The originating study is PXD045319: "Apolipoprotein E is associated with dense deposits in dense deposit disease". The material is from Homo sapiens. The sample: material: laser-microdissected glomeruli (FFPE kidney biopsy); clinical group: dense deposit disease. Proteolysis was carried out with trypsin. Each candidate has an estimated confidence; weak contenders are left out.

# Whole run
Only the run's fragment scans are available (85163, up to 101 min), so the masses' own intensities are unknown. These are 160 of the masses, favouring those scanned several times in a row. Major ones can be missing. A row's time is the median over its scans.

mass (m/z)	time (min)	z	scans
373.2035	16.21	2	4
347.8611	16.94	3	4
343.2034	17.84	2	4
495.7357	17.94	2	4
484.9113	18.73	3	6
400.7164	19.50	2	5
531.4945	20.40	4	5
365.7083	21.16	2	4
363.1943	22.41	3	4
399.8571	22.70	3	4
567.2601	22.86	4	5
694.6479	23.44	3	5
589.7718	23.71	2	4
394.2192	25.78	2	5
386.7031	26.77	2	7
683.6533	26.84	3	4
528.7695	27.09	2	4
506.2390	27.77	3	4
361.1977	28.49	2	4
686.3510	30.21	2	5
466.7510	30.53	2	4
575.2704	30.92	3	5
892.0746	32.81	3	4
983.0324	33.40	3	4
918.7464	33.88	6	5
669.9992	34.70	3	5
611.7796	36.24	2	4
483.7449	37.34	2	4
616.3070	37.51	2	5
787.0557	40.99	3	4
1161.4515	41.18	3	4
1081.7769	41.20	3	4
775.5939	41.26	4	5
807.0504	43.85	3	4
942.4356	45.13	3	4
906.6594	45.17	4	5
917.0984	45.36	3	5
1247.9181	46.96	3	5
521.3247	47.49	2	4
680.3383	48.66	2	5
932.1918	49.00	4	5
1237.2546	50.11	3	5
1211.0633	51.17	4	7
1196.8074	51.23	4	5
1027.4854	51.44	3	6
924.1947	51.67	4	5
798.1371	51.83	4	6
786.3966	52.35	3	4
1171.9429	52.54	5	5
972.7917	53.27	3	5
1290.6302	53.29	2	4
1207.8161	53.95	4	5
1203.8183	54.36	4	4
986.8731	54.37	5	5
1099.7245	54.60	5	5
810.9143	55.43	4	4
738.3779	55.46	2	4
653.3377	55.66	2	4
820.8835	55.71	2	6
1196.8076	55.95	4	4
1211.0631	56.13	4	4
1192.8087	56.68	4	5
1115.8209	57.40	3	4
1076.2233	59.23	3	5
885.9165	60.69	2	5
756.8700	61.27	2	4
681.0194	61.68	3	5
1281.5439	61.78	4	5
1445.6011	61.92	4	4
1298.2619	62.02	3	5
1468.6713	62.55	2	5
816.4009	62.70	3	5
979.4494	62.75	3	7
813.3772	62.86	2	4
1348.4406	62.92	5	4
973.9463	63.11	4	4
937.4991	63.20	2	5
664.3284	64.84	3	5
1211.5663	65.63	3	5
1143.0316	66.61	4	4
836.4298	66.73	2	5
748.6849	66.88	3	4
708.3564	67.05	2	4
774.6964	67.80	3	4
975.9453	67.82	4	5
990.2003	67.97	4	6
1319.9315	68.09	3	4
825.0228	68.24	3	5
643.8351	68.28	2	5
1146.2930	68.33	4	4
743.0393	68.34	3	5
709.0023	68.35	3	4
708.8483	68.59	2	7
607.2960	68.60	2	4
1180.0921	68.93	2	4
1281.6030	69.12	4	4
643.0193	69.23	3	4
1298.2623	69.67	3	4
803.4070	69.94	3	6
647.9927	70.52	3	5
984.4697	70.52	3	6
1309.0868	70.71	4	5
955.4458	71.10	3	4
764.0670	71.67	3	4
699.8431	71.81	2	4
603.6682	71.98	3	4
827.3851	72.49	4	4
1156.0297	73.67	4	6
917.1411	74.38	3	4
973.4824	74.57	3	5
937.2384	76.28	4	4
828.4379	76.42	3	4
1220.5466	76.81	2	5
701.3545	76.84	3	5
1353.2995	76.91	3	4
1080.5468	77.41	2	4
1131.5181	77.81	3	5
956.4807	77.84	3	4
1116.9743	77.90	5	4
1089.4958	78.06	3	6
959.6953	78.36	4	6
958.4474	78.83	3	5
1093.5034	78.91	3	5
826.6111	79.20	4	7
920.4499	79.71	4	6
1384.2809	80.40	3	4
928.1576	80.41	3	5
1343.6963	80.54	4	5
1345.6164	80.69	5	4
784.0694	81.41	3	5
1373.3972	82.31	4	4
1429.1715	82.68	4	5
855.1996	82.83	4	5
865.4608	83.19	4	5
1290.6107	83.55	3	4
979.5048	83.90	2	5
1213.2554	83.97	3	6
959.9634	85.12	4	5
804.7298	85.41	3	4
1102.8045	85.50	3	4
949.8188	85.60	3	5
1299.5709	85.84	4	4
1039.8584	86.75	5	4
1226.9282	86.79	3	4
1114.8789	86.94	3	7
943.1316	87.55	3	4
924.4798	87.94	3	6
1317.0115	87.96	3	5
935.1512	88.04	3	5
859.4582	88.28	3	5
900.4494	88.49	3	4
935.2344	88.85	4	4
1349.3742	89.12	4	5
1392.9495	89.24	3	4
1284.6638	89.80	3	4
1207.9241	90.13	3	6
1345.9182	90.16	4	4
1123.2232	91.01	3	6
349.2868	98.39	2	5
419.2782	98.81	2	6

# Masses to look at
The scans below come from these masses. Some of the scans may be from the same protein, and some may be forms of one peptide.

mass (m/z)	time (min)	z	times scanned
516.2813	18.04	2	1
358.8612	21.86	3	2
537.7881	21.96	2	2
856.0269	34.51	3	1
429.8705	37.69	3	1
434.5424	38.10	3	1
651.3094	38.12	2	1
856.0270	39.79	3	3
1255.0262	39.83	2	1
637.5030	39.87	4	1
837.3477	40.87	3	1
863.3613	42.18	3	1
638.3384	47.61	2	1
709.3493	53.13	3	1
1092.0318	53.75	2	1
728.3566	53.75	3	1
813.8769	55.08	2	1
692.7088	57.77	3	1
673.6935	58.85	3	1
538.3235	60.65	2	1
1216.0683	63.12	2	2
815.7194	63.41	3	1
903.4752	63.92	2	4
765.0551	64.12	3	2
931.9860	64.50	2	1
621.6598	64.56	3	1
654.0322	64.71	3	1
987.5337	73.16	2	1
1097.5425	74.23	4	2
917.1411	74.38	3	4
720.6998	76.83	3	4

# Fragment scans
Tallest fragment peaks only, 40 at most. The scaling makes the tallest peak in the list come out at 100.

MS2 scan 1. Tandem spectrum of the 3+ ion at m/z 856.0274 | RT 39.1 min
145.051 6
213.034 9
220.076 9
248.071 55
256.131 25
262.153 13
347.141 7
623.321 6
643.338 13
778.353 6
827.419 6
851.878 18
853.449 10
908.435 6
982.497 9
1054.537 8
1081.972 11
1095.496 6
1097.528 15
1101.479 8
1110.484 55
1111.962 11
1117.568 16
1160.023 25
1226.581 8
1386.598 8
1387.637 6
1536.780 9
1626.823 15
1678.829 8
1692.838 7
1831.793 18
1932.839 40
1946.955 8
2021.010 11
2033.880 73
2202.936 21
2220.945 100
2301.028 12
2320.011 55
Matches: {"SC[Carbamidomethyl]VGETTESTQC[Carbamidomethyl]EDEELEH[Carbamidomethyl]LR": 0.55, "SC[Carbamidomethyl]VGETTESTQC[Carbamidomethyl]EDEE[Carbamidomethyl]LEHLR": 0.05, "SC[Carbamidomethyl]VGETTESTQC[Carbamidomethyl]EDEELE[Carbamidomethyl]HLR": 0.05}
These differ only in where the modification sits.
Fragment ions (top candidate):
853.449	y6+
982.497	y7+
1097.528	y8+
1226.581	y9+
1386.598	y10+
851.878	y13++
1831.793	y14+
1932.839	y15+
2033.880	y16+
1081.972	y17++
1110.484	y18++
1160.023	y19++
248.071	b2+
347.141	b3+
2202.936	y18-NH3+
1101.479	y18-H2O++
2301.028	y19-H2O+
220.076	a2+

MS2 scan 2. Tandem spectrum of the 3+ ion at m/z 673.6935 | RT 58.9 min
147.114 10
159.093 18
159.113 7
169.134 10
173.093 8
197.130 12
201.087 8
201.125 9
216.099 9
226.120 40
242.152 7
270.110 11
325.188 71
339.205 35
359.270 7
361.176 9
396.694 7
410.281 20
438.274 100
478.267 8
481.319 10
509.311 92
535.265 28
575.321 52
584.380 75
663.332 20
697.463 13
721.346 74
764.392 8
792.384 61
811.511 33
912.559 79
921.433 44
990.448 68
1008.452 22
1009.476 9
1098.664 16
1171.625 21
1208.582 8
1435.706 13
Matches: {"[Carbamidomethyl]-RYSAWAESVTNLPQVIK": 0.60}
Fragment ions:
147.114	y1+
359.270	y3+
584.380	y5+
697.463	y6+
811.511	y7+
912.559	y8+
1098.664	y10+
535.265	b4+
721.346	b5+
361.176	b5++
792.384	b6+
396.694	b6++
921.433	b7+
1008.452	b8+
1208.582	b10+
1435.706	b12+
990.448	b8-H2O+
764.392	a6+
173.093	int AE-CO
201.087	int AE
201.125	int VT
216.099	int TN
226.120	int PQ
325.188	int NLP
339.205	int LPQ
438.274	int LPQV
159.093	imm. W

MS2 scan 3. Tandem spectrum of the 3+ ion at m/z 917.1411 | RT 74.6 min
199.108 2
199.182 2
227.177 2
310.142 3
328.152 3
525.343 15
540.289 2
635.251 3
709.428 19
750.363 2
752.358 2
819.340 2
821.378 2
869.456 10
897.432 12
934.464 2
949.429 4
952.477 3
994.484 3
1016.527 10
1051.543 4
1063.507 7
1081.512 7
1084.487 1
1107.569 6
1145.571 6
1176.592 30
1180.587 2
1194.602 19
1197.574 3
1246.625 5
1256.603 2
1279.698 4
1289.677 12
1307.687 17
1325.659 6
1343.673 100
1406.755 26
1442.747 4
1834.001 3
Matches: {"LLEPHC[Carbamidomethyl]FPLSLVPTEFC[Carbamidomethyl]PSPPALK": 0.99}
Fragment ions:
525.343	y5+
709.428	y7+
869.456	y8+
1016.527	y9+
1145.571	y10+
1246.625	y11+
1343.673	y12+
1442.747	y13+
227.177	b2+
750.363	b6+
897.432	b7+
994.484	b8+
1107.569	b9+
1194.602	b10+
1307.687	b11+
1406.755	b12+
1325.659	y12-H2O+
1176.592	b10-H2O+
1289.677	b11-H2O+
199.182	a2+
1279.698	a11+
199.108	int PT
310.142	int PTE-H2O
328.152	int PTE
635.251	int PTEFC[Carbamidomethyl]
752.358	int PHC[Carbamidomethyl]FPL

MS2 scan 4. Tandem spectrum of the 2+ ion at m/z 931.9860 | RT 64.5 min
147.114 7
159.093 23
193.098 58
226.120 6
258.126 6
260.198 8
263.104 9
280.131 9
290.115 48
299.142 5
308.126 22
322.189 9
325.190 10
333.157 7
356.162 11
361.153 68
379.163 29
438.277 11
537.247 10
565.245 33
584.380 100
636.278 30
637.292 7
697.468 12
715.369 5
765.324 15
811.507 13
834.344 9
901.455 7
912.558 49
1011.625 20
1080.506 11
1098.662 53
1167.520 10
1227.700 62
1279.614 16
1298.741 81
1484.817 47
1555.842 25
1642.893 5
Matches: {"[Carbamidomethyl]-YSAWAESVTNLPQVIK": 0.85}
Fragment ions:
147.114	y1+
260.198	y2+
584.380	y5+
697.468	y6+
811.507	y7+
912.558	y8+
1011.625	y9+
1098.662	y10+
1227.700	y11+
1298.741	y12+
1484.817	y13+
1555.842	y14+
1642.893	y15+
308.126	b2+
379.163	b3+
565.245	b4+
636.278	b5+
765.324	b6+
1279.614	b11+
290.115	b2-H2O+
361.153	b3-H2O+
834.344	b7-H2O+
193.098	a1+
280.131	a2+
537.247	a4+
226.120	int PQ
258.126	int AW
325.190	int NLP
159.093	imm. W

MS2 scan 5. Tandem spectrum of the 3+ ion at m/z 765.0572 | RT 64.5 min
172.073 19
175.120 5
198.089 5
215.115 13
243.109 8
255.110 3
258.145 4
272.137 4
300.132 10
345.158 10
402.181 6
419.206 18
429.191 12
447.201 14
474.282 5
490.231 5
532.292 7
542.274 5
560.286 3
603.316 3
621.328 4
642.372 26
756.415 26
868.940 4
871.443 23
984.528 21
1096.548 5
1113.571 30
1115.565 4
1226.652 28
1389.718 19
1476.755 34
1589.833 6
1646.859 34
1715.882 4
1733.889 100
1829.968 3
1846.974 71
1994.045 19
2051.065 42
Matches: {"GGGAGFISGLSYLELDNPAGNKR": 0.99}
Fragment ions:
175.120	y1+
474.282	y4+
642.372	y6+
756.415	y7+
871.443	y8+
984.528	y9+
1113.571	y10+
1226.652	y11+
1389.718	y12+
1476.755	y13+
1589.833	y14+
1646.859	y15+
1733.889	y16+
1846.974	y17+
1994.045	y18+
2051.065	y19+
172.073	b3+
243.109	b4+
300.132	b5+
447.201	b6+
560.286	b7+
1096.548	y10-NH3+
1715.882	y16-H2O+
429.191	b6-H2O+
542.274	b7-H2O+
215.115	a4+
272.137	a5+
419.206	a6+
532.292	a7+
258.145	int ISG

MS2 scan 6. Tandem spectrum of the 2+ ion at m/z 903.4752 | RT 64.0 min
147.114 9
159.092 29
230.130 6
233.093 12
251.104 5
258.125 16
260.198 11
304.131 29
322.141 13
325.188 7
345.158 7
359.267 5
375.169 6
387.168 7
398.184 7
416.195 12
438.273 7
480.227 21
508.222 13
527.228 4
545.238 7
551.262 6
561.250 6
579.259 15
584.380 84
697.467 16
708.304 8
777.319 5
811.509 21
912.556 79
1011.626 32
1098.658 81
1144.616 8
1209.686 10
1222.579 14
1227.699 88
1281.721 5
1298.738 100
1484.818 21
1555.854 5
Against scan 4, the neutral mass is about 57.02 Da lighter. The peaks in common include scan 4's y7+, y8+, y9+, y10+, y11+, y12+, y13+ and y14+. Moved by the same mass: scan 4's b2+ to 251.104, b3+ to 322.141, b4+ to 508.222, b5+ to 579.259, b6+ to 708.304.
Matches: {"YSAWAESVTNLPQVIK": 0.99}
Fragment ions:
147.114	y1+
260.198	y2+
359.267	y3+
584.380	y5+
697.467	y6+
811.509	y7+
912.556	y8+
1011.626	y9+
1098.658	y10+
1227.699	y11+
1298.738	y12+
1484.818	y13+
1555.854	y14+
251.104	b2+
322.141	b3+
508.222	b4+
579.259	b5+
708.304	b6+
1222.579	b11+
1209.686	y11-H2O+
1281.721	y12-NH3+
233.093	b2-H2O+
304.131	b3-H2O+
561.250	b5-H2O+
777.319	b7-H2O+
480.227	a4+
551.262	a5+
230.130	int AW-CO
258.125	int AW
325.188	int NLP
345.158	int SAW
387.168	int WAE
416.195	int SAWA
438.273	int LPQV
159.092	imm. W

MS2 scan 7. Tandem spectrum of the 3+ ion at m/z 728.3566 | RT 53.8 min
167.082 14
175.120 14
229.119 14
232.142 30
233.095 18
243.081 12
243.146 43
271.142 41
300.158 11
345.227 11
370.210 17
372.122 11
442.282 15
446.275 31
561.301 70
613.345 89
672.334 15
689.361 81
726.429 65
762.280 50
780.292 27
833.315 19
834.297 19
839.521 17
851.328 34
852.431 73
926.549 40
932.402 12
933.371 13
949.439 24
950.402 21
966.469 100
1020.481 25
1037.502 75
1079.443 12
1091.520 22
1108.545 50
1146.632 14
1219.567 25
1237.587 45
Matches: {"[Carbamidomethyl]-NVVYTC[Carbamidomethyl]NEGYSLIGNPVAR": 0.70}
Fragment ions:
175.120	y1+
345.227	y3+
442.282	y4+
613.345	y6+
726.429	y7+
839.521	y8+
926.549	y9+
1146.632	y11+
271.142	b2+
370.210	b3+
243.146	a2+

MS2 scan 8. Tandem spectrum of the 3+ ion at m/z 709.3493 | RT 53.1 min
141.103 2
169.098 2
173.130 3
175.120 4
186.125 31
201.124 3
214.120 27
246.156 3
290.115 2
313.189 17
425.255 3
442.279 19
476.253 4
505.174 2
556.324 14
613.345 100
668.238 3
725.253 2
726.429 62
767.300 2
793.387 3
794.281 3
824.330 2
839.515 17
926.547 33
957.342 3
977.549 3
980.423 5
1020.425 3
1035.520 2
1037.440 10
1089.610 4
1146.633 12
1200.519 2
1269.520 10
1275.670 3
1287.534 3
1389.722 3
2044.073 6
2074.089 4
Matches: {"NVVYTC[Carbamidomethyl]NEGYSLIGNPVAR": 0.99}
Fragment ions:
175.120	y1+
246.156	y2+
442.279	y4+
556.324	y5+
613.345	y6+
726.429	y7+
839.515	y8+
926.547	y9+
1089.610	y10+
1146.633	y11+
1275.670	y12+
1389.722	y13+
214.120	b2+
313.189	b3+
476.253	b4+
980.423	b8+
1037.440	b9+
1287.534	b11+
425.255	y4-NH3+
1269.520	b11-H2O+
186.125	a2+
173.130	int SL-CO
201.124	int SL
505.174	int TC[Carbamidomethyl]NE

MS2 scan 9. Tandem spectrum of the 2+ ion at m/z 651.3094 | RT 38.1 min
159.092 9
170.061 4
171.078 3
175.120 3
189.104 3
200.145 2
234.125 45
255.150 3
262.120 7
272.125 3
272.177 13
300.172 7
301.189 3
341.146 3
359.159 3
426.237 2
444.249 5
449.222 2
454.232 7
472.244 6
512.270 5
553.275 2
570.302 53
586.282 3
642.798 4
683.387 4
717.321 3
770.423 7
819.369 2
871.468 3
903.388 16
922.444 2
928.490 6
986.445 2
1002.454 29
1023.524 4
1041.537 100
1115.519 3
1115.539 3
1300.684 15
Matches: {"WLVGEMHC[Propionamide]QK": 0.65}
Fragment ions:
449.222	y3+
586.282	y4+
717.321	y5+
359.159	y5++
903.388	y7+
1002.454	y8+
1115.539	y9+
300.172	b2+
272.177	a2+
642.798	parent-NH3++
159.092	imm. W

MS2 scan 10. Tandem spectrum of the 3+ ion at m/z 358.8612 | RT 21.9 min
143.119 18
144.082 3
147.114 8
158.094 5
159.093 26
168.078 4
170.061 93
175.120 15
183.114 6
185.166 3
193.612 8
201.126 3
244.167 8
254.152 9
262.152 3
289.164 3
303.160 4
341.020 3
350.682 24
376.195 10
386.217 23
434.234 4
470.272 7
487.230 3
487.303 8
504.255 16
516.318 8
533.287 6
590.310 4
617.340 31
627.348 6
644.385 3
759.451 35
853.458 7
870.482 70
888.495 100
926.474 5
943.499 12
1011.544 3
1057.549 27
Matches: {"WEK[Methyl]LQNSR": 0.90}
Fragment ions:
175.120	y1+
262.152	y2+
376.195	y3+
504.255	y4+
617.340	y5+
759.451	y6+
888.495	y7+
158.094	y1-NH3+
487.230	y4-NH3+
870.482	y7-H2O+
159.093	imm. W

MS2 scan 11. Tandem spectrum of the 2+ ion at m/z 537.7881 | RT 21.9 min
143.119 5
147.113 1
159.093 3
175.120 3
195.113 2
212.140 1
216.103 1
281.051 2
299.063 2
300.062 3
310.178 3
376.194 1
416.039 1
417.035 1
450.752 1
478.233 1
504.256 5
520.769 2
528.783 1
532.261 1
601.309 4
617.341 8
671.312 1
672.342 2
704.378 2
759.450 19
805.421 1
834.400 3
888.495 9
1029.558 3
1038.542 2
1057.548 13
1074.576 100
The same neutral mass as scan 10, at another charge and at about the same time. The peaks in common include scan 10's y1+, y3+, y4+, y5+, y6+ and y7+.
Matches: {"WEK[Methyl]LQNSR": 0.90}
Fragment ions:
175.120	y1+
376.194	y3+
504.256	y4+
617.341	y5+
759.450	y6+
888.495	y7+
528.783	parent-H2O++
1074.576	parent+
159.093	imm. W

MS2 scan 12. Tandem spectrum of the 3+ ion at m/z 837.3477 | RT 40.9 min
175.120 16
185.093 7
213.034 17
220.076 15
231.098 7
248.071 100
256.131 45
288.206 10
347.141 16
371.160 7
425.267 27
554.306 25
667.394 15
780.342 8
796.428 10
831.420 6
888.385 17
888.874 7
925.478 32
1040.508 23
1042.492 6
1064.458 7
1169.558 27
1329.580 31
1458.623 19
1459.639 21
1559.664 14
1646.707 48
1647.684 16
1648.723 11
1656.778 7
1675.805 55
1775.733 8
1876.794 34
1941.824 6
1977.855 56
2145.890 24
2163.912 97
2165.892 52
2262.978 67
Matches: {"SC[Carbamidomethyl]VGETTESTQ[Deamidated]C[Carbamidomethyl]EDEELEHLR": 0.99}
Fragment ions:
175.120	y1+
288.206	y2+
425.267	y3+
554.306	y4+
667.394	y5+
796.428	y6+
925.478	y7+
1040.508	y8+
1169.558	y9+
1329.580	y10+
1458.623	y11+
1559.664	y12+
780.342	y12++
1646.707	y13+
1775.733	y14+
888.385	y14++
1876.794	y15+
1977.855	y16+
2163.912	y18+
2262.978	y19+
248.071	b2+
347.141	b3+
2145.890	y18-H2O+
220.076	a2+
231.098	int ET

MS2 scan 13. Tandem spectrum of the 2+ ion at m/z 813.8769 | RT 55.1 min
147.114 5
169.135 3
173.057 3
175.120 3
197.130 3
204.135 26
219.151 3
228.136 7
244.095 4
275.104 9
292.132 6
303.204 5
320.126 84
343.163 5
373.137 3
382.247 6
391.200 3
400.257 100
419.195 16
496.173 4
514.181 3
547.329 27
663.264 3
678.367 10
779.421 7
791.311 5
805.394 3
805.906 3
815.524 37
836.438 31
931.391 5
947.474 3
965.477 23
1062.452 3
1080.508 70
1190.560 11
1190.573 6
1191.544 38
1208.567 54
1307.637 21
Matches: {"DGFVQDEGTMFPVGK": 0.99}
Fragment ions:
147.114	y1+
204.135	y2+
303.204	y3+
400.257	y4+
547.329	y5+
678.367	y6+
779.421	y7+
836.438	y8+
965.477	y9+
1080.508	y10+
1208.567	y11+
1307.637	y12+
173.057	b2+
320.126	b3+
419.195	b4+
382.247	y4-H2O+
947.474	y9-H2O+
1190.560	y11-H2O+
1191.544	y11-NH3+
931.391	b9-H2O+
292.132	a3+
391.200	a4+
169.135	int PV-CO
197.130	int PV
228.136	int VQ
244.095	int QD
343.163	int VQD
373.137	int QDE

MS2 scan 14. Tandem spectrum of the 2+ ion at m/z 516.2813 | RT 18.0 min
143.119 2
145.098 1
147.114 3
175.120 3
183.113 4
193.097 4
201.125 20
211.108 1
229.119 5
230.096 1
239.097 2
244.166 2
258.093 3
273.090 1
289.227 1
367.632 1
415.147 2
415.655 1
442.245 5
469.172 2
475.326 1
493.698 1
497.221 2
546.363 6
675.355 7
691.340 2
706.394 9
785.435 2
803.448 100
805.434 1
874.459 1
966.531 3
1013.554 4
Matches: {"EVPC[Carbamidomethyl]ASVK[Methyl]K": 0.85}
Fragment ions:
147.114	y1+
289.227	y2+
475.326	y4+
546.363	y5+
706.394	y6+
803.448	y7+
229.119	b2+
785.435	y7-H2O+
211.108	b2-H2O+
201.125	a2+
230.096	int PC[Carbamidomethyl]-CO
258.093	int PC[Carbamidomethyl]

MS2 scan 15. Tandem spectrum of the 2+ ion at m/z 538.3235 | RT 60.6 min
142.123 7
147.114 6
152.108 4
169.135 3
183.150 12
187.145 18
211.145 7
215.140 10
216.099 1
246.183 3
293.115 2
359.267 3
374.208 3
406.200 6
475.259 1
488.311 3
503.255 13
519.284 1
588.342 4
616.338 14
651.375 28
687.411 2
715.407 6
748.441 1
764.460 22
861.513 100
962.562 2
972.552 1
Matches: {"LTPLYELVK": 0.99}
Fragment ions:
147.114	y1+
246.183	y2+
359.267	y3+
488.311	y4+
651.375	y5+
764.460	y6+
861.513	y7+
962.562	y8+
215.140	b2+
588.342	b5+
187.145	a2+
183.150	int PL-CO
211.145	int PL
293.115	int YE
374.208	int PLY
406.200	int LYE
475.259	int TPLY
503.255	int PLYE
519.284	int LYEL
616.338	int PLYEL
715.407	int PLYELV

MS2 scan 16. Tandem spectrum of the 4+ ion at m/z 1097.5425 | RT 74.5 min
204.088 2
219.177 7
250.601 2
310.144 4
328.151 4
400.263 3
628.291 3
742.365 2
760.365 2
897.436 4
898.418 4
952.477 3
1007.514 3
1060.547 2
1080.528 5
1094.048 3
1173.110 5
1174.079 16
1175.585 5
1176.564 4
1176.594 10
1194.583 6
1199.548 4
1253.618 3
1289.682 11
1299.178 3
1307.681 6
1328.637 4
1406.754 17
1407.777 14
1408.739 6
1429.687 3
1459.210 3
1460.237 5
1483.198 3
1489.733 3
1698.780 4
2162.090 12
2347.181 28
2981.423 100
Matches: {"LLEPHC[Carbamidomethyl]FPLSLVPTEFC[Carbamidomethyl]PSPPALK[Methyl]DGFVQDEGTM[Oxidation]FPVGK": 0.10, "LLEPHC[Carbamidomethyl]FPLSLVPTEFC[Carbamidomethyl]PSPP[Oxidation]ALK[Methyl]DGFVQDEGTMFPVGK": 0.05, "LLEPHC[Carbamidomethyl]FPLSLVPTEFC[Carbamidomethyl]P[Oxidation]SPPALK[Methyl]DGFVQDEGTMFPVGK": 0.05, "LLEPHC[Carbamidomethyl]FPLSLVPTEFC[Carbamidomethyl]PSP[Oxidation]PALK[Methyl]DGFVQDEGTMFPVGK": 0.05}
These differ only in where the modification sits.
Fragment ions (top candidate):
2347.181	y22+
1174.079	y22++
2981.423	y27+
897.436	b7+
1194.583	b10+
1307.681	b11+
1406.754	b12+
1459.210	b26++
1176.594	b10-H2O+
1289.682	b11-H2O+
328.151	int PTE

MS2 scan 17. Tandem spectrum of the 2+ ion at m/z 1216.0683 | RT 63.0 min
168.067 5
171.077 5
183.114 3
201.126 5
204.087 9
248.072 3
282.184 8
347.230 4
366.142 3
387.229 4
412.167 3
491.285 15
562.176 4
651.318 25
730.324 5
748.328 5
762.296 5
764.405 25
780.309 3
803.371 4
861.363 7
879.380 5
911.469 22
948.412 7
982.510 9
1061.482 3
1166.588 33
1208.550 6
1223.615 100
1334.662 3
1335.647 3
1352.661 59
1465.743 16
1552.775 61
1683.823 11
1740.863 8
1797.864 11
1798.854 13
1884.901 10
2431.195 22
Matches: {"VTVSC[Carbamidomethyl]SGGMSLEGPSAFLC[Carbamidomethyl]GSSLK": 0.99}
Fragment ions:
347.230	y3+
491.285	y5+
651.318	y6+
764.405	y7+
911.469	y8+
982.510	y9+
1166.588	y11+
1223.615	y12+
1352.661	y13+
1465.743	y14+
1552.775	y15+
1683.823	y16+
1740.863	y17+
1797.864	y18+
1884.901	y19+
201.126	b2+
387.229	b4+
748.328	b8+
879.380	b9+
1208.550	b12+
1334.662	y13-H2O+
1335.647	y13-NH3+
183.114	b2-H2O+
282.184	b3-H2O+
730.324	b8-H2O+
861.363	b9-H2O+
948.412	b10-H2O+
1061.482	b11-H2O+
248.072	int SC[Carbamidomethyl]
1798.854	y18+ 13C

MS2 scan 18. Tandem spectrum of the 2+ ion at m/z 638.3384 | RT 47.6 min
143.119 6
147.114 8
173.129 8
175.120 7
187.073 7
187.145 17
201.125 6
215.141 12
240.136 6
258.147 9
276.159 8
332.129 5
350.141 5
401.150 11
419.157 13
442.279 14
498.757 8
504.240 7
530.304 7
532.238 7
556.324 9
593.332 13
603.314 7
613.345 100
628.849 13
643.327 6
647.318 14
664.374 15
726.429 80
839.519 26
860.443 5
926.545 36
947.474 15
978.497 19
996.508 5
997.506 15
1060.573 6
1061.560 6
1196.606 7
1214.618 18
Relative to scan 8, the neutral mass is about 850.36 Da lighter. Recurring here: scan 8's y1+, y4+, y5+, y6+, y7+, y8+ and y9+. Shifted by that mass: that scan's b9+ to 187.073 (b2+ here).
Matches: {"EGYSLIGNPVAR": 0.99}
Fragment ions:
175.120	y1+
442.279	y4+
556.324	y5+
613.345	y6+
726.429	y7+
839.519	y8+
926.545	y9+
187.073	b2+
350.141	b3+
332.129	b3-H2O+
419.157	b4-H2O+
532.238	b5-H2O+
173.129	int SL-CO
201.125	int SL

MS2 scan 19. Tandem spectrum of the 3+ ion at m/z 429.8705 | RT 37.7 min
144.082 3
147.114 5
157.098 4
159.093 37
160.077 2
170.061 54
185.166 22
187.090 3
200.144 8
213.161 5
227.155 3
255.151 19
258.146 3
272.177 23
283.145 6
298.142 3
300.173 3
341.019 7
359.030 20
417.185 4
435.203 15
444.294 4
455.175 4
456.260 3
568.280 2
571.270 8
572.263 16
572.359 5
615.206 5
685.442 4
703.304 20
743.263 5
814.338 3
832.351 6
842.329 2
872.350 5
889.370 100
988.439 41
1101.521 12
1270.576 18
Matches: {"WLVGEMHC[Carbamidomethyl]QK": 0.99}
Fragment ions:
147.114	y1+
435.203	y3+
572.263	y4+
703.304	y5+
832.351	y6+
889.370	y7+
988.439	y8+
1101.521	y9+
300.173	b2+
456.260	b4+
258.146	y2-NH3+
814.338	y6-H2O+
872.350	y7-NH3+
272.177	a2+
157.098	int VG
185.166	int LV-CO
213.161	int LV
417.185	int VGEM
455.175	int GEMH
159.093	imm. W

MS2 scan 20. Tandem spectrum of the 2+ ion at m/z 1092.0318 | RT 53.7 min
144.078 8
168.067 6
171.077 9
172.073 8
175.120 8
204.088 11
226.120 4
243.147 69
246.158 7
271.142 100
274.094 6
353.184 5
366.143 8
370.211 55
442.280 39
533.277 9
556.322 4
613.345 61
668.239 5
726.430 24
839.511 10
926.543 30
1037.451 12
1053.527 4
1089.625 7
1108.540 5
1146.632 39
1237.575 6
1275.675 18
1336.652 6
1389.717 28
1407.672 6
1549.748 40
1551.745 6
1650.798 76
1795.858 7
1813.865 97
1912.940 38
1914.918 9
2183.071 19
Compared with scan 8, the neutral mass is about 57.02 Da heavier. Shared peaks include scan 8's y5+, y6+, y7+, y8+, y9+, y11+, y12+ and y13+. Shifted by that mass: that scan's b2+ to 271.142, b3+ to 370.211, b4+ to 533.277, b8+ to 1037.451.
Matches: {"[Carbamidomethyl]-NVVYTC[Carbamidomethyl]NEGYSLIGNPVAR": 0.85}
Fragment ions:
175.120	y1+
246.158	y2+
442.280	y4+
556.322	y5+
613.345	y6+
726.430	y7+
839.511	y8+
926.543	y9+
1146.632	y11+
1275.675	y12+
1389.717	y13+
1549.748	y14+
1650.798	y15+
1813.865	y16+
1912.940	y17+
172.073	b1+
271.142	b2+
370.211	b3+
533.277	b4+
1037.451	b8+
1795.858	y16-H2O+
353.184	b3-NH3+
144.078	a1+
243.147	a2+
2183.071	parent+

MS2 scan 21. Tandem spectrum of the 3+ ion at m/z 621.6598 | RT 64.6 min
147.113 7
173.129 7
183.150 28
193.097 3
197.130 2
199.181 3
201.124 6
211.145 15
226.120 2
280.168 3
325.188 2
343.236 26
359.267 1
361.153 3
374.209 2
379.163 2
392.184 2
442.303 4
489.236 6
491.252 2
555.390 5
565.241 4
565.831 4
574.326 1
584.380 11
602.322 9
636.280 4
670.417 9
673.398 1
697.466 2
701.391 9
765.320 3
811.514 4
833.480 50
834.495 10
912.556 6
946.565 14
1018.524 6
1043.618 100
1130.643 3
Matches: {"[Carbamidomethyl]-YSAWAESVTNLPQVIK": 0.40}
Fragment ions:
147.113	y1+
359.267	y3+
584.380	y5+
697.466	y6+
811.514	y7+
912.556	y8+
379.163	b3+
565.241	b4+
636.280	b5+
765.320	b6+
361.153	b3-H2O+
193.097	a1+

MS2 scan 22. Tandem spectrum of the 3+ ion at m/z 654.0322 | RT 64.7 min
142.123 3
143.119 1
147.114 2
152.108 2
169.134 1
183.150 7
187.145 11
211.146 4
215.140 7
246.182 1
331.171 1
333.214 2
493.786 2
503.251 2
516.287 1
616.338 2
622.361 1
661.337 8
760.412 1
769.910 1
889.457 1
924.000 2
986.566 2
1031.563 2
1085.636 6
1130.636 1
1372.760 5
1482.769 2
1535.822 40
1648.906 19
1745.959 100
Compared with scan 15, this peptide measures about 884.44 Da heavier. The peaks in common include scan 15's b2+, y1+ and y2+. Moved by the same mass: that scan's y4+ to 1372.760 (y12+ here), y5+ to 1535.822 (y13+ here), y6+ to 1648.906 (y14+ here), y7+ to 1745.959 (y15+ here).
Matches: {"LTPLYELVK[Methyl]EVPC[Carbamidomethyl]ASVK": 0.90}
Fragment ions:
147.114	y1+
246.182	y2+
333.214	y3+
661.337	y6+
331.171	y6++
760.412	y7+
889.457	y8+
1031.563	y9+
516.287	y9++
1130.636	y10+
622.361	y11++
1372.760	y12+
1535.822	y13+
1648.906	y14+
1745.959	y15+
924.000	y16++
616.338	y16+++
215.140	b2+
769.910	b13-H2O++
187.145	a2+
183.150	int PL-CO
211.146	int PL
503.251	int PLYE

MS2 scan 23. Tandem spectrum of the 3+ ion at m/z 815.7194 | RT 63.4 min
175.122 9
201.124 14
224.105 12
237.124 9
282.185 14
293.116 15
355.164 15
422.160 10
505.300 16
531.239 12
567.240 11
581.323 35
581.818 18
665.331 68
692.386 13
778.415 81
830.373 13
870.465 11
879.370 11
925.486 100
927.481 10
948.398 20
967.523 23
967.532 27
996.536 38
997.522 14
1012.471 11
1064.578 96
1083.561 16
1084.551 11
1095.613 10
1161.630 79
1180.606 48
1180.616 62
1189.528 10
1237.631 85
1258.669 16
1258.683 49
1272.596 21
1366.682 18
Matches: no reliable match

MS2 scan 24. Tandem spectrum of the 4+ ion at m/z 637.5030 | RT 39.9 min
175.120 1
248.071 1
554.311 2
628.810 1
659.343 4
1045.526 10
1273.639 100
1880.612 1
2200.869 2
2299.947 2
Matches: {"SC[Carbamidomethyl]VGETTESTQC[Carbamidomethyl]EDEELEHLR with a calcium ion in place of two protons (+37.947 Da); the site is not settled": 0.40}
Fragment ions:
175.120	y1+
554.311	y4+
2200.869	y18+
2299.947	y19+
248.071	b2+
1880.612	b16+

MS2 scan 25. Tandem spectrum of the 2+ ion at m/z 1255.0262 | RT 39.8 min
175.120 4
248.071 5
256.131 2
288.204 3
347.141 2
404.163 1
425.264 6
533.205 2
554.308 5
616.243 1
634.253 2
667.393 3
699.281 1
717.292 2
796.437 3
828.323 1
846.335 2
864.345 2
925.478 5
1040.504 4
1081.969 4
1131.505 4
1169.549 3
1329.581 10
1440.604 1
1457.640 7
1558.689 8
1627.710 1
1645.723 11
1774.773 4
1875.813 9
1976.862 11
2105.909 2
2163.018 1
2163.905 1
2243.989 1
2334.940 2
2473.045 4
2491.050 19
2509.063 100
Against scan 12, the neutral mass is about 0.98 Da lighter. Shared peaks include that scan's y3+, y4+, y5+, y6+, y7+, y8+, y9+ and y10+. Moved by the same mass: that scan's y11+ to 1457.640, y12+ to 1558.689, y13+ to 1645.723, y14+ to 1774.773, y15+ to 1875.813.
Matches: {"SC[Carbamidomethyl]VGETTESTQC[Carbamidomethyl]EDEELEHLR": 0.99}
Fragment ions:
175.120	y1+
288.204	y2+
425.264	y3+
554.308	y4+
667.393	y5+
796.437	y6+
925.478	y7+
1040.504	y8+
1169.549	y9+
1329.581	y10+
1457.640	y11+
1558.689	y12+
1645.723	y13+
1774.773	y14+
1875.813	y15+
1976.862	y16+
2105.909	y17+
1081.969	y18++
1131.505	y19++
248.071	b2+
347.141	b3+
404.163	b4+
533.205	b5+
634.253	b6+
864.345	b8+
2334.940	b20+
1440.604	y11-NH3+
1627.710	y13-H2O+
2243.989	y19-H2O+
616.243	b6-H2O+
717.292	b7-H2O+
846.335	b8-H2O+
2509.063	parent+

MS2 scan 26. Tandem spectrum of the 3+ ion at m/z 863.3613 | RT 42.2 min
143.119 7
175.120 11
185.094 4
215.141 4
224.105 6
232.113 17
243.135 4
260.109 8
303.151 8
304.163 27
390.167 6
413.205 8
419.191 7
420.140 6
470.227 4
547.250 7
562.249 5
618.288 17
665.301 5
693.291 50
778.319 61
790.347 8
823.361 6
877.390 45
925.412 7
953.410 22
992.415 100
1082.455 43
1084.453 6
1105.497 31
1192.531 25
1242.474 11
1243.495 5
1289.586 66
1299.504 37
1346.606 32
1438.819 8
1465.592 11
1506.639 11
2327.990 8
Matches: {"C[Carbamidomethyl]VC[Carbamidomethyl]K[Methyl]MPYEC[Carbamidomethyl]GPSLDVC[Carbamidomethyl]AQDER": 0.90}
Fragment ions:
175.120	y1+
304.163	y2+
419.191	y3+
547.250	y4+
618.288	y5+
778.319	y6+
877.390	y7+
992.415	y8+
1105.497	y9+
1192.531	y10+
1289.586	y11+
1346.606	y12+
1506.639	y13+
260.109	b2+
420.140	b3+
562.249	b4+
693.291	b5+
790.347	b6+
953.410	b7+
1082.455	b8+
1242.474	b9+
1299.504	b10+
1465.592	b12-H2O+
232.113	a2+
665.301	a5+
925.412	a7+
185.094	int PS
303.151	int C[Carbamidomethyl]K[Methyl]
390.167	int PYE
413.205	int PSLD

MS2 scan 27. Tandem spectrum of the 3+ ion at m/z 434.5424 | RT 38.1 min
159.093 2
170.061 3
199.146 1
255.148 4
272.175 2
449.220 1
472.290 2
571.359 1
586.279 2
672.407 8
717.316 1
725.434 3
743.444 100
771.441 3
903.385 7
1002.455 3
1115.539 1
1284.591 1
Matches: {"WLVGEMHC[Propionamide]QK": 0.40}
Fragment ions:
449.220	y3+
586.279	y4+
717.316	y5+
903.385	y7+
1002.455	y8+
1115.539	y9+
272.175	a2+
159.093	imm. W

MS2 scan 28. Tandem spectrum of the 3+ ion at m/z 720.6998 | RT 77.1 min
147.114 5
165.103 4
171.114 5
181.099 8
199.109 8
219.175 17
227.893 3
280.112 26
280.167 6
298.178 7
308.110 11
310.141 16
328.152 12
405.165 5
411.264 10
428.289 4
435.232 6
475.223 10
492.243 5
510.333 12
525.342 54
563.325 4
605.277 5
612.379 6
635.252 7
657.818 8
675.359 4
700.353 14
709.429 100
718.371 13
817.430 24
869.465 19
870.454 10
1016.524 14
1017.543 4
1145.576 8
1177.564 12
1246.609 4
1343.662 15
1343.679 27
Compared with scan 3, this peptide measures about 589.32 Da lighter. The peaks in common include that scan's y5+, y7+, y8+, y9+, y10+, y11+ and y12+. Shifted by that mass: scan 3's b7+ to 308.110 (b2+ here), b8+ to 405.165 (b3+ here), b10+ to 605.277 (b5+ here), b11+ to 718.371 (b6+ here), b12+ to 817.430 (b7+ here).
Matches: {"C[Carbamidomethyl]FPLSLVPTEFC[Carbamidomethyl]PSPPALK": 0.99}
Fragment ions:
147.114	y1+
428.289	y4+
525.342	y5+
612.379	y6+
709.429	y7+
869.465	y8+
435.232	y8++
1016.524	y9+
1145.576	y10+
1246.609	y11+
1343.662	y12+
308.110	b2+
405.165	b3+
605.277	b5+
718.371	b6+
817.430	b7+
411.264	y4-NH3+
298.178	y6-NH3++
700.353	b6-H2O+
280.112	a2+
171.114	int PT-CO
181.099	int PT-H2O
199.109	int PT
310.141	int PTE-H2O
328.152	int PTE
475.223	int PTEF
510.333	int PLSLV
563.325	int PSPPAL
635.252	int PTEFC[Carbamidomethyl]

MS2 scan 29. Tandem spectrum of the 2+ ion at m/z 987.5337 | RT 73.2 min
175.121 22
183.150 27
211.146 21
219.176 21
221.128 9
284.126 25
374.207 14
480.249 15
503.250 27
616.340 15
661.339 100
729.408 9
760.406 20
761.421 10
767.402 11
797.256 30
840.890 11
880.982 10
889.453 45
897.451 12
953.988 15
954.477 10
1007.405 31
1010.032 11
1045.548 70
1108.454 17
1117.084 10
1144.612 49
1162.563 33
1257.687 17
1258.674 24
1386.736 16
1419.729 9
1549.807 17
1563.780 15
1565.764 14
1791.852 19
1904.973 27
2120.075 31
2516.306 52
Against scan 22, the neutral mass is about 13.98 Da heavier. The peaks in common include that scan's y6+, y7+ and y8+. Moved by the same mass: scan 22's y9+ to 1045.548, y10+ to 1144.612, y12+ to 1386.736, y13+ to 1549.807.
Matches: {"LTPLYELVK[Formyl]EVPC[Carbamidomethyl]ASVK": 0.90}
Fragment ions:
661.339	y6+
760.406	y7+
889.453	y8+
1045.548	y9+
1144.612	y10+
1257.687	y11+
1386.736	y12+
1549.807	y13+
374.207	int PLY
616.340	int PLYEL

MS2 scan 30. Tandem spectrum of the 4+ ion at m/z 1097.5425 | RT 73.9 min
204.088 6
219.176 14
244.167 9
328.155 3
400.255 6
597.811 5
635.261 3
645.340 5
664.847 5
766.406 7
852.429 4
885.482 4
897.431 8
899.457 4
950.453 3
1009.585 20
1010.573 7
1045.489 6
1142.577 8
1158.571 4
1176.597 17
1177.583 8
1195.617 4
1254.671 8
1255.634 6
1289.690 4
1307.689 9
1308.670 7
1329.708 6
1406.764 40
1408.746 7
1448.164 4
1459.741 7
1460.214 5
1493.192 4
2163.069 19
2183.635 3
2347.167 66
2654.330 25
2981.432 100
Matches: {"LLEPHC[Carbamidomethyl]FPLSLVPTEFC[Carbamidomethyl]PSPPALK[Methyl]DGFVQDEGTM[Oxidation]FPVGK": 0.20, "LLEPHC[Carbamidomethyl]FPLSLVPTEFC[Carbamidomethyl]PSPPALKDGFVQDE[Methyl]GTM[Oxidation]FPVGK": 0.05}
These differ only in where the modification sits.
Fragment ions (top candidate):
400.255	y4+
852.429	y8+
2163.069	y20+
2347.167	y22+
2981.432	y27+
897.431	b7+
597.811	b10++
1307.689	b11+
1406.764	b12+
1176.597	b10-H2O+
1289.690	b11-H2O+
645.340	b11-H2O++

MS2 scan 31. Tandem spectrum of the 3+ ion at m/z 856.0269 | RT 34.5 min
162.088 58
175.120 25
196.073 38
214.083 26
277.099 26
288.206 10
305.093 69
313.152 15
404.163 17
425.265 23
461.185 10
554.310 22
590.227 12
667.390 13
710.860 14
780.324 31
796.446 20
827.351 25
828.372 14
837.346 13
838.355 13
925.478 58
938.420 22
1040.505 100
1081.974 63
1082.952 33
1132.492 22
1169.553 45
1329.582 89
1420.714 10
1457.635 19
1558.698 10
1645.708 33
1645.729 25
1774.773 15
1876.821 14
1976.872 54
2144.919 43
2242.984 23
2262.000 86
Relative to scan 25, the neutral mass is about 57.02 Da heavier. Recurring here: that scan's y9+, y10+, y11+, y12+, y13+, y14+, y16+ and y18++. Shifted by that mass: scan 25's b2+ to 305.093, b3+ to 404.163, b4+ to 461.185, b5+ to 590.227.
Matches: {"[Carbamidomethyl]-SC[Carbamidomethyl]VGETTESTQC[Carbamidomethyl]EDEELEHLR": 0.85}
Fragment ions:
175.120	y1+
288.206	y2+
425.265	y3+
554.310	y4+
667.390	y5+
796.446	y6+
925.478	y7+
1040.505	y8+
1169.553	y9+
1329.582	y10+
1457.635	y11+
1558.698	y12+
1645.708	y13+
1774.773	y14+
938.420	y15++
1976.872	y16+
1081.974	y18++
2262.000	y19+
305.093	b2+
404.163	b3+
461.185	b4+
590.227	b5+
2144.919	y18-H2O+
277.099	a2+

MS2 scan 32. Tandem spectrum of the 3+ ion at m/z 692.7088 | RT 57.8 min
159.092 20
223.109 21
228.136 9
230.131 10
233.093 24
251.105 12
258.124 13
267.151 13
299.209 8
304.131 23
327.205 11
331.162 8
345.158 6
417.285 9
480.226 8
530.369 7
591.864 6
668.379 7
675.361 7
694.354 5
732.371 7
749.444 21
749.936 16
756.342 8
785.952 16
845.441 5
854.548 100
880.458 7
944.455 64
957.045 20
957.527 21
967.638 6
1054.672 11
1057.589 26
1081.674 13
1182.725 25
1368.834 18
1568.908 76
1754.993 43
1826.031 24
Against scan 6, the neutral mass is about 270.17 Da heavier. The peaks in common include scan 6's b2+. Shifted by that mass: scan 6's y1+ to 417.285 (y3+ here), y2+ to 530.369 (y4+ here), y5+ to 854.548 (y7+ here), y6+ to 967.638 (y8+ here), y7+ to 1081.674 (y9+ here).
Matches: {"YSAWAESVTNLPQVIK[Methyl]QK": 0.80, "YSAWAESVTNLPQVIKQK[Methyl]": 0.10}
These differ only in where the modification sits.
Fragment ions (top candidate):
417.285	y3+
530.369	y4+
854.548	y7+
967.638	y8+
1081.674	y9+
1182.725	y10+
591.864	y10++
1368.834	y12+
749.444	y13++
1568.908	y14+
1754.993	y15+
1826.031	y16+
957.045	y17++
251.105	b2+
233.093	b2-H2O+
304.131	b3-H2O+
223.109	a2+
228.136	int NL
230.131	int AW-CO
258.124	int AW
345.158	int SAW
159.092	imm. W

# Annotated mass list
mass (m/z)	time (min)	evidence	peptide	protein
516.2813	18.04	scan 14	EVPC[Carbamidomethyl]ASVK[Methyl]K	C7
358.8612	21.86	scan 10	WEK[Methyl]LQNSR	C7
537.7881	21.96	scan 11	WEK[Methyl]LQNSR	C7
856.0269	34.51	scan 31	[Carbamidomethyl]-SC[Carbamidomethyl]VGETTESTQC[Carbamidomethyl]EDEELEHLR	C7
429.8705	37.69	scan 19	WLVGEMHC[Carbamidomethyl]QK	C7
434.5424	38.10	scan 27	WLVGEMHC[Propionamide]QK (only a guess)	C7, if the peptide is right
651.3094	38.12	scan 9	WLVGEMHC[Propionamide]QK (uncertain)	C7, if the peptide is right
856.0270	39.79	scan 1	SC[Carbamidomethyl]VGETTESTQC[Carbamidomethyl]EDEELEH[Carbamidomethyl]LR (uncertain)	C7, if the peptide is right
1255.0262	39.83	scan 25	SC[Carbamidomethyl]VGETTESTQC[Carbamidomethyl]EDEELEHLR	C7
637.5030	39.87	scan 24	SC[Carbamidomethyl]VGETTESTQC[Carbamidomethyl]EDEELEHLR + a calcium ion in place of two protons (+37.947 Da) (site open) (only a guess)	C7, if the peptide is right
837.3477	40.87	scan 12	SC[Carbamidomethyl]VGETTESTQ[Deamidated]C[Carbamidomethyl]EDEELEHLR	C7
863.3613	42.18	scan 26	C[Carbamidomethyl]VC[Carbamidomethyl]K[Methyl]MPYEC[Carbamidomethyl]GPSLDVC[Carbamidomethyl]AQDER	C7
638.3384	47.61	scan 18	EGYSLIGNPVAR	C7
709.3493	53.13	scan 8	NVVYTC[Carbamidomethyl]NEGYSLIGNPVAR	C7
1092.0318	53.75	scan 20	[Carbamidomethyl]-NVVYTC[Carbamidomethyl]NEGYSLIGNPVAR	C7
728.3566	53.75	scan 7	[Carbamidomethyl]-NVVYTC[Carbamidomethyl]NEGYSLIGNPVAR (uncertain)	C7, if the peptide is right
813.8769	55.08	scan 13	DGFVQDEGTMFPVGK	C7
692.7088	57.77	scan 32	YSAWAESVTNLPQVIK[Methyl]QK (site uncertain)	C7
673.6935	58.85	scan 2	[Carbamidomethyl]-RYSAWAESVTNLPQVIK (uncertain)	C7, if the peptide is right
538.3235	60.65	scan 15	LTPLYELVK	C7
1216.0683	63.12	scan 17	VTVSC[Carbamidomethyl]SGGMSLEGPSAFLC[Carbamidomethyl]GSSLK	C7
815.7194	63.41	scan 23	no label	-
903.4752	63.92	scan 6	YSAWAESVTNLPQVIK	C7
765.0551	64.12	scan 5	GGGAGFISGLSYLELDNPAGNKR	C7
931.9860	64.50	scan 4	[Carbamidomethyl]-YSAWAESVTNLPQVIK	C7
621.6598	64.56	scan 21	[Carbamidomethyl]-YSAWAESVTNLPQVIK (only a guess)	C7, if the peptide is right
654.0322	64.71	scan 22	LTPLYELVK[Methyl]EVPC[Carbamidomethyl]ASVK	C7
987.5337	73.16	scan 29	LTPLYELVK[Formyl]EVPC[Carbamidomethyl]ASVK	C7
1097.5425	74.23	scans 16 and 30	LLEPHC[Carbamidomethyl]FPLSLVPTEFC[Carbamidomethyl]PSPPALK[Methyl]DGFVQDEGTM[Oxidation]FPVGK (only a guess)	C7, if the peptide is right
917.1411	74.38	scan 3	LLEPHC[Carbamidomethyl]FPLSLVPTEFC[Carbamidomethyl]PSPPALK	C7
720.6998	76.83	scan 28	C[Carbamidomethyl]FPLSLVPTEFC[Carbamidomethyl]PSPPALK	C7

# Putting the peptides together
- Scans 3, 4, 5, 6, 8, 10, 11, 12, 13, 14, 15, 17, 18, 19, 20, 22, 25, 26, 28, 29, 31 and 32: 16 peptides of Complement component C7 (C7, P10643). These scans cover residues 379-401, 403-438, 534-612, 619-628, 655-678 and 705-733 of its 843 residues. Scans 1, 2, 7, 9, 16, 21, 24, 27 and 30 may belong here too.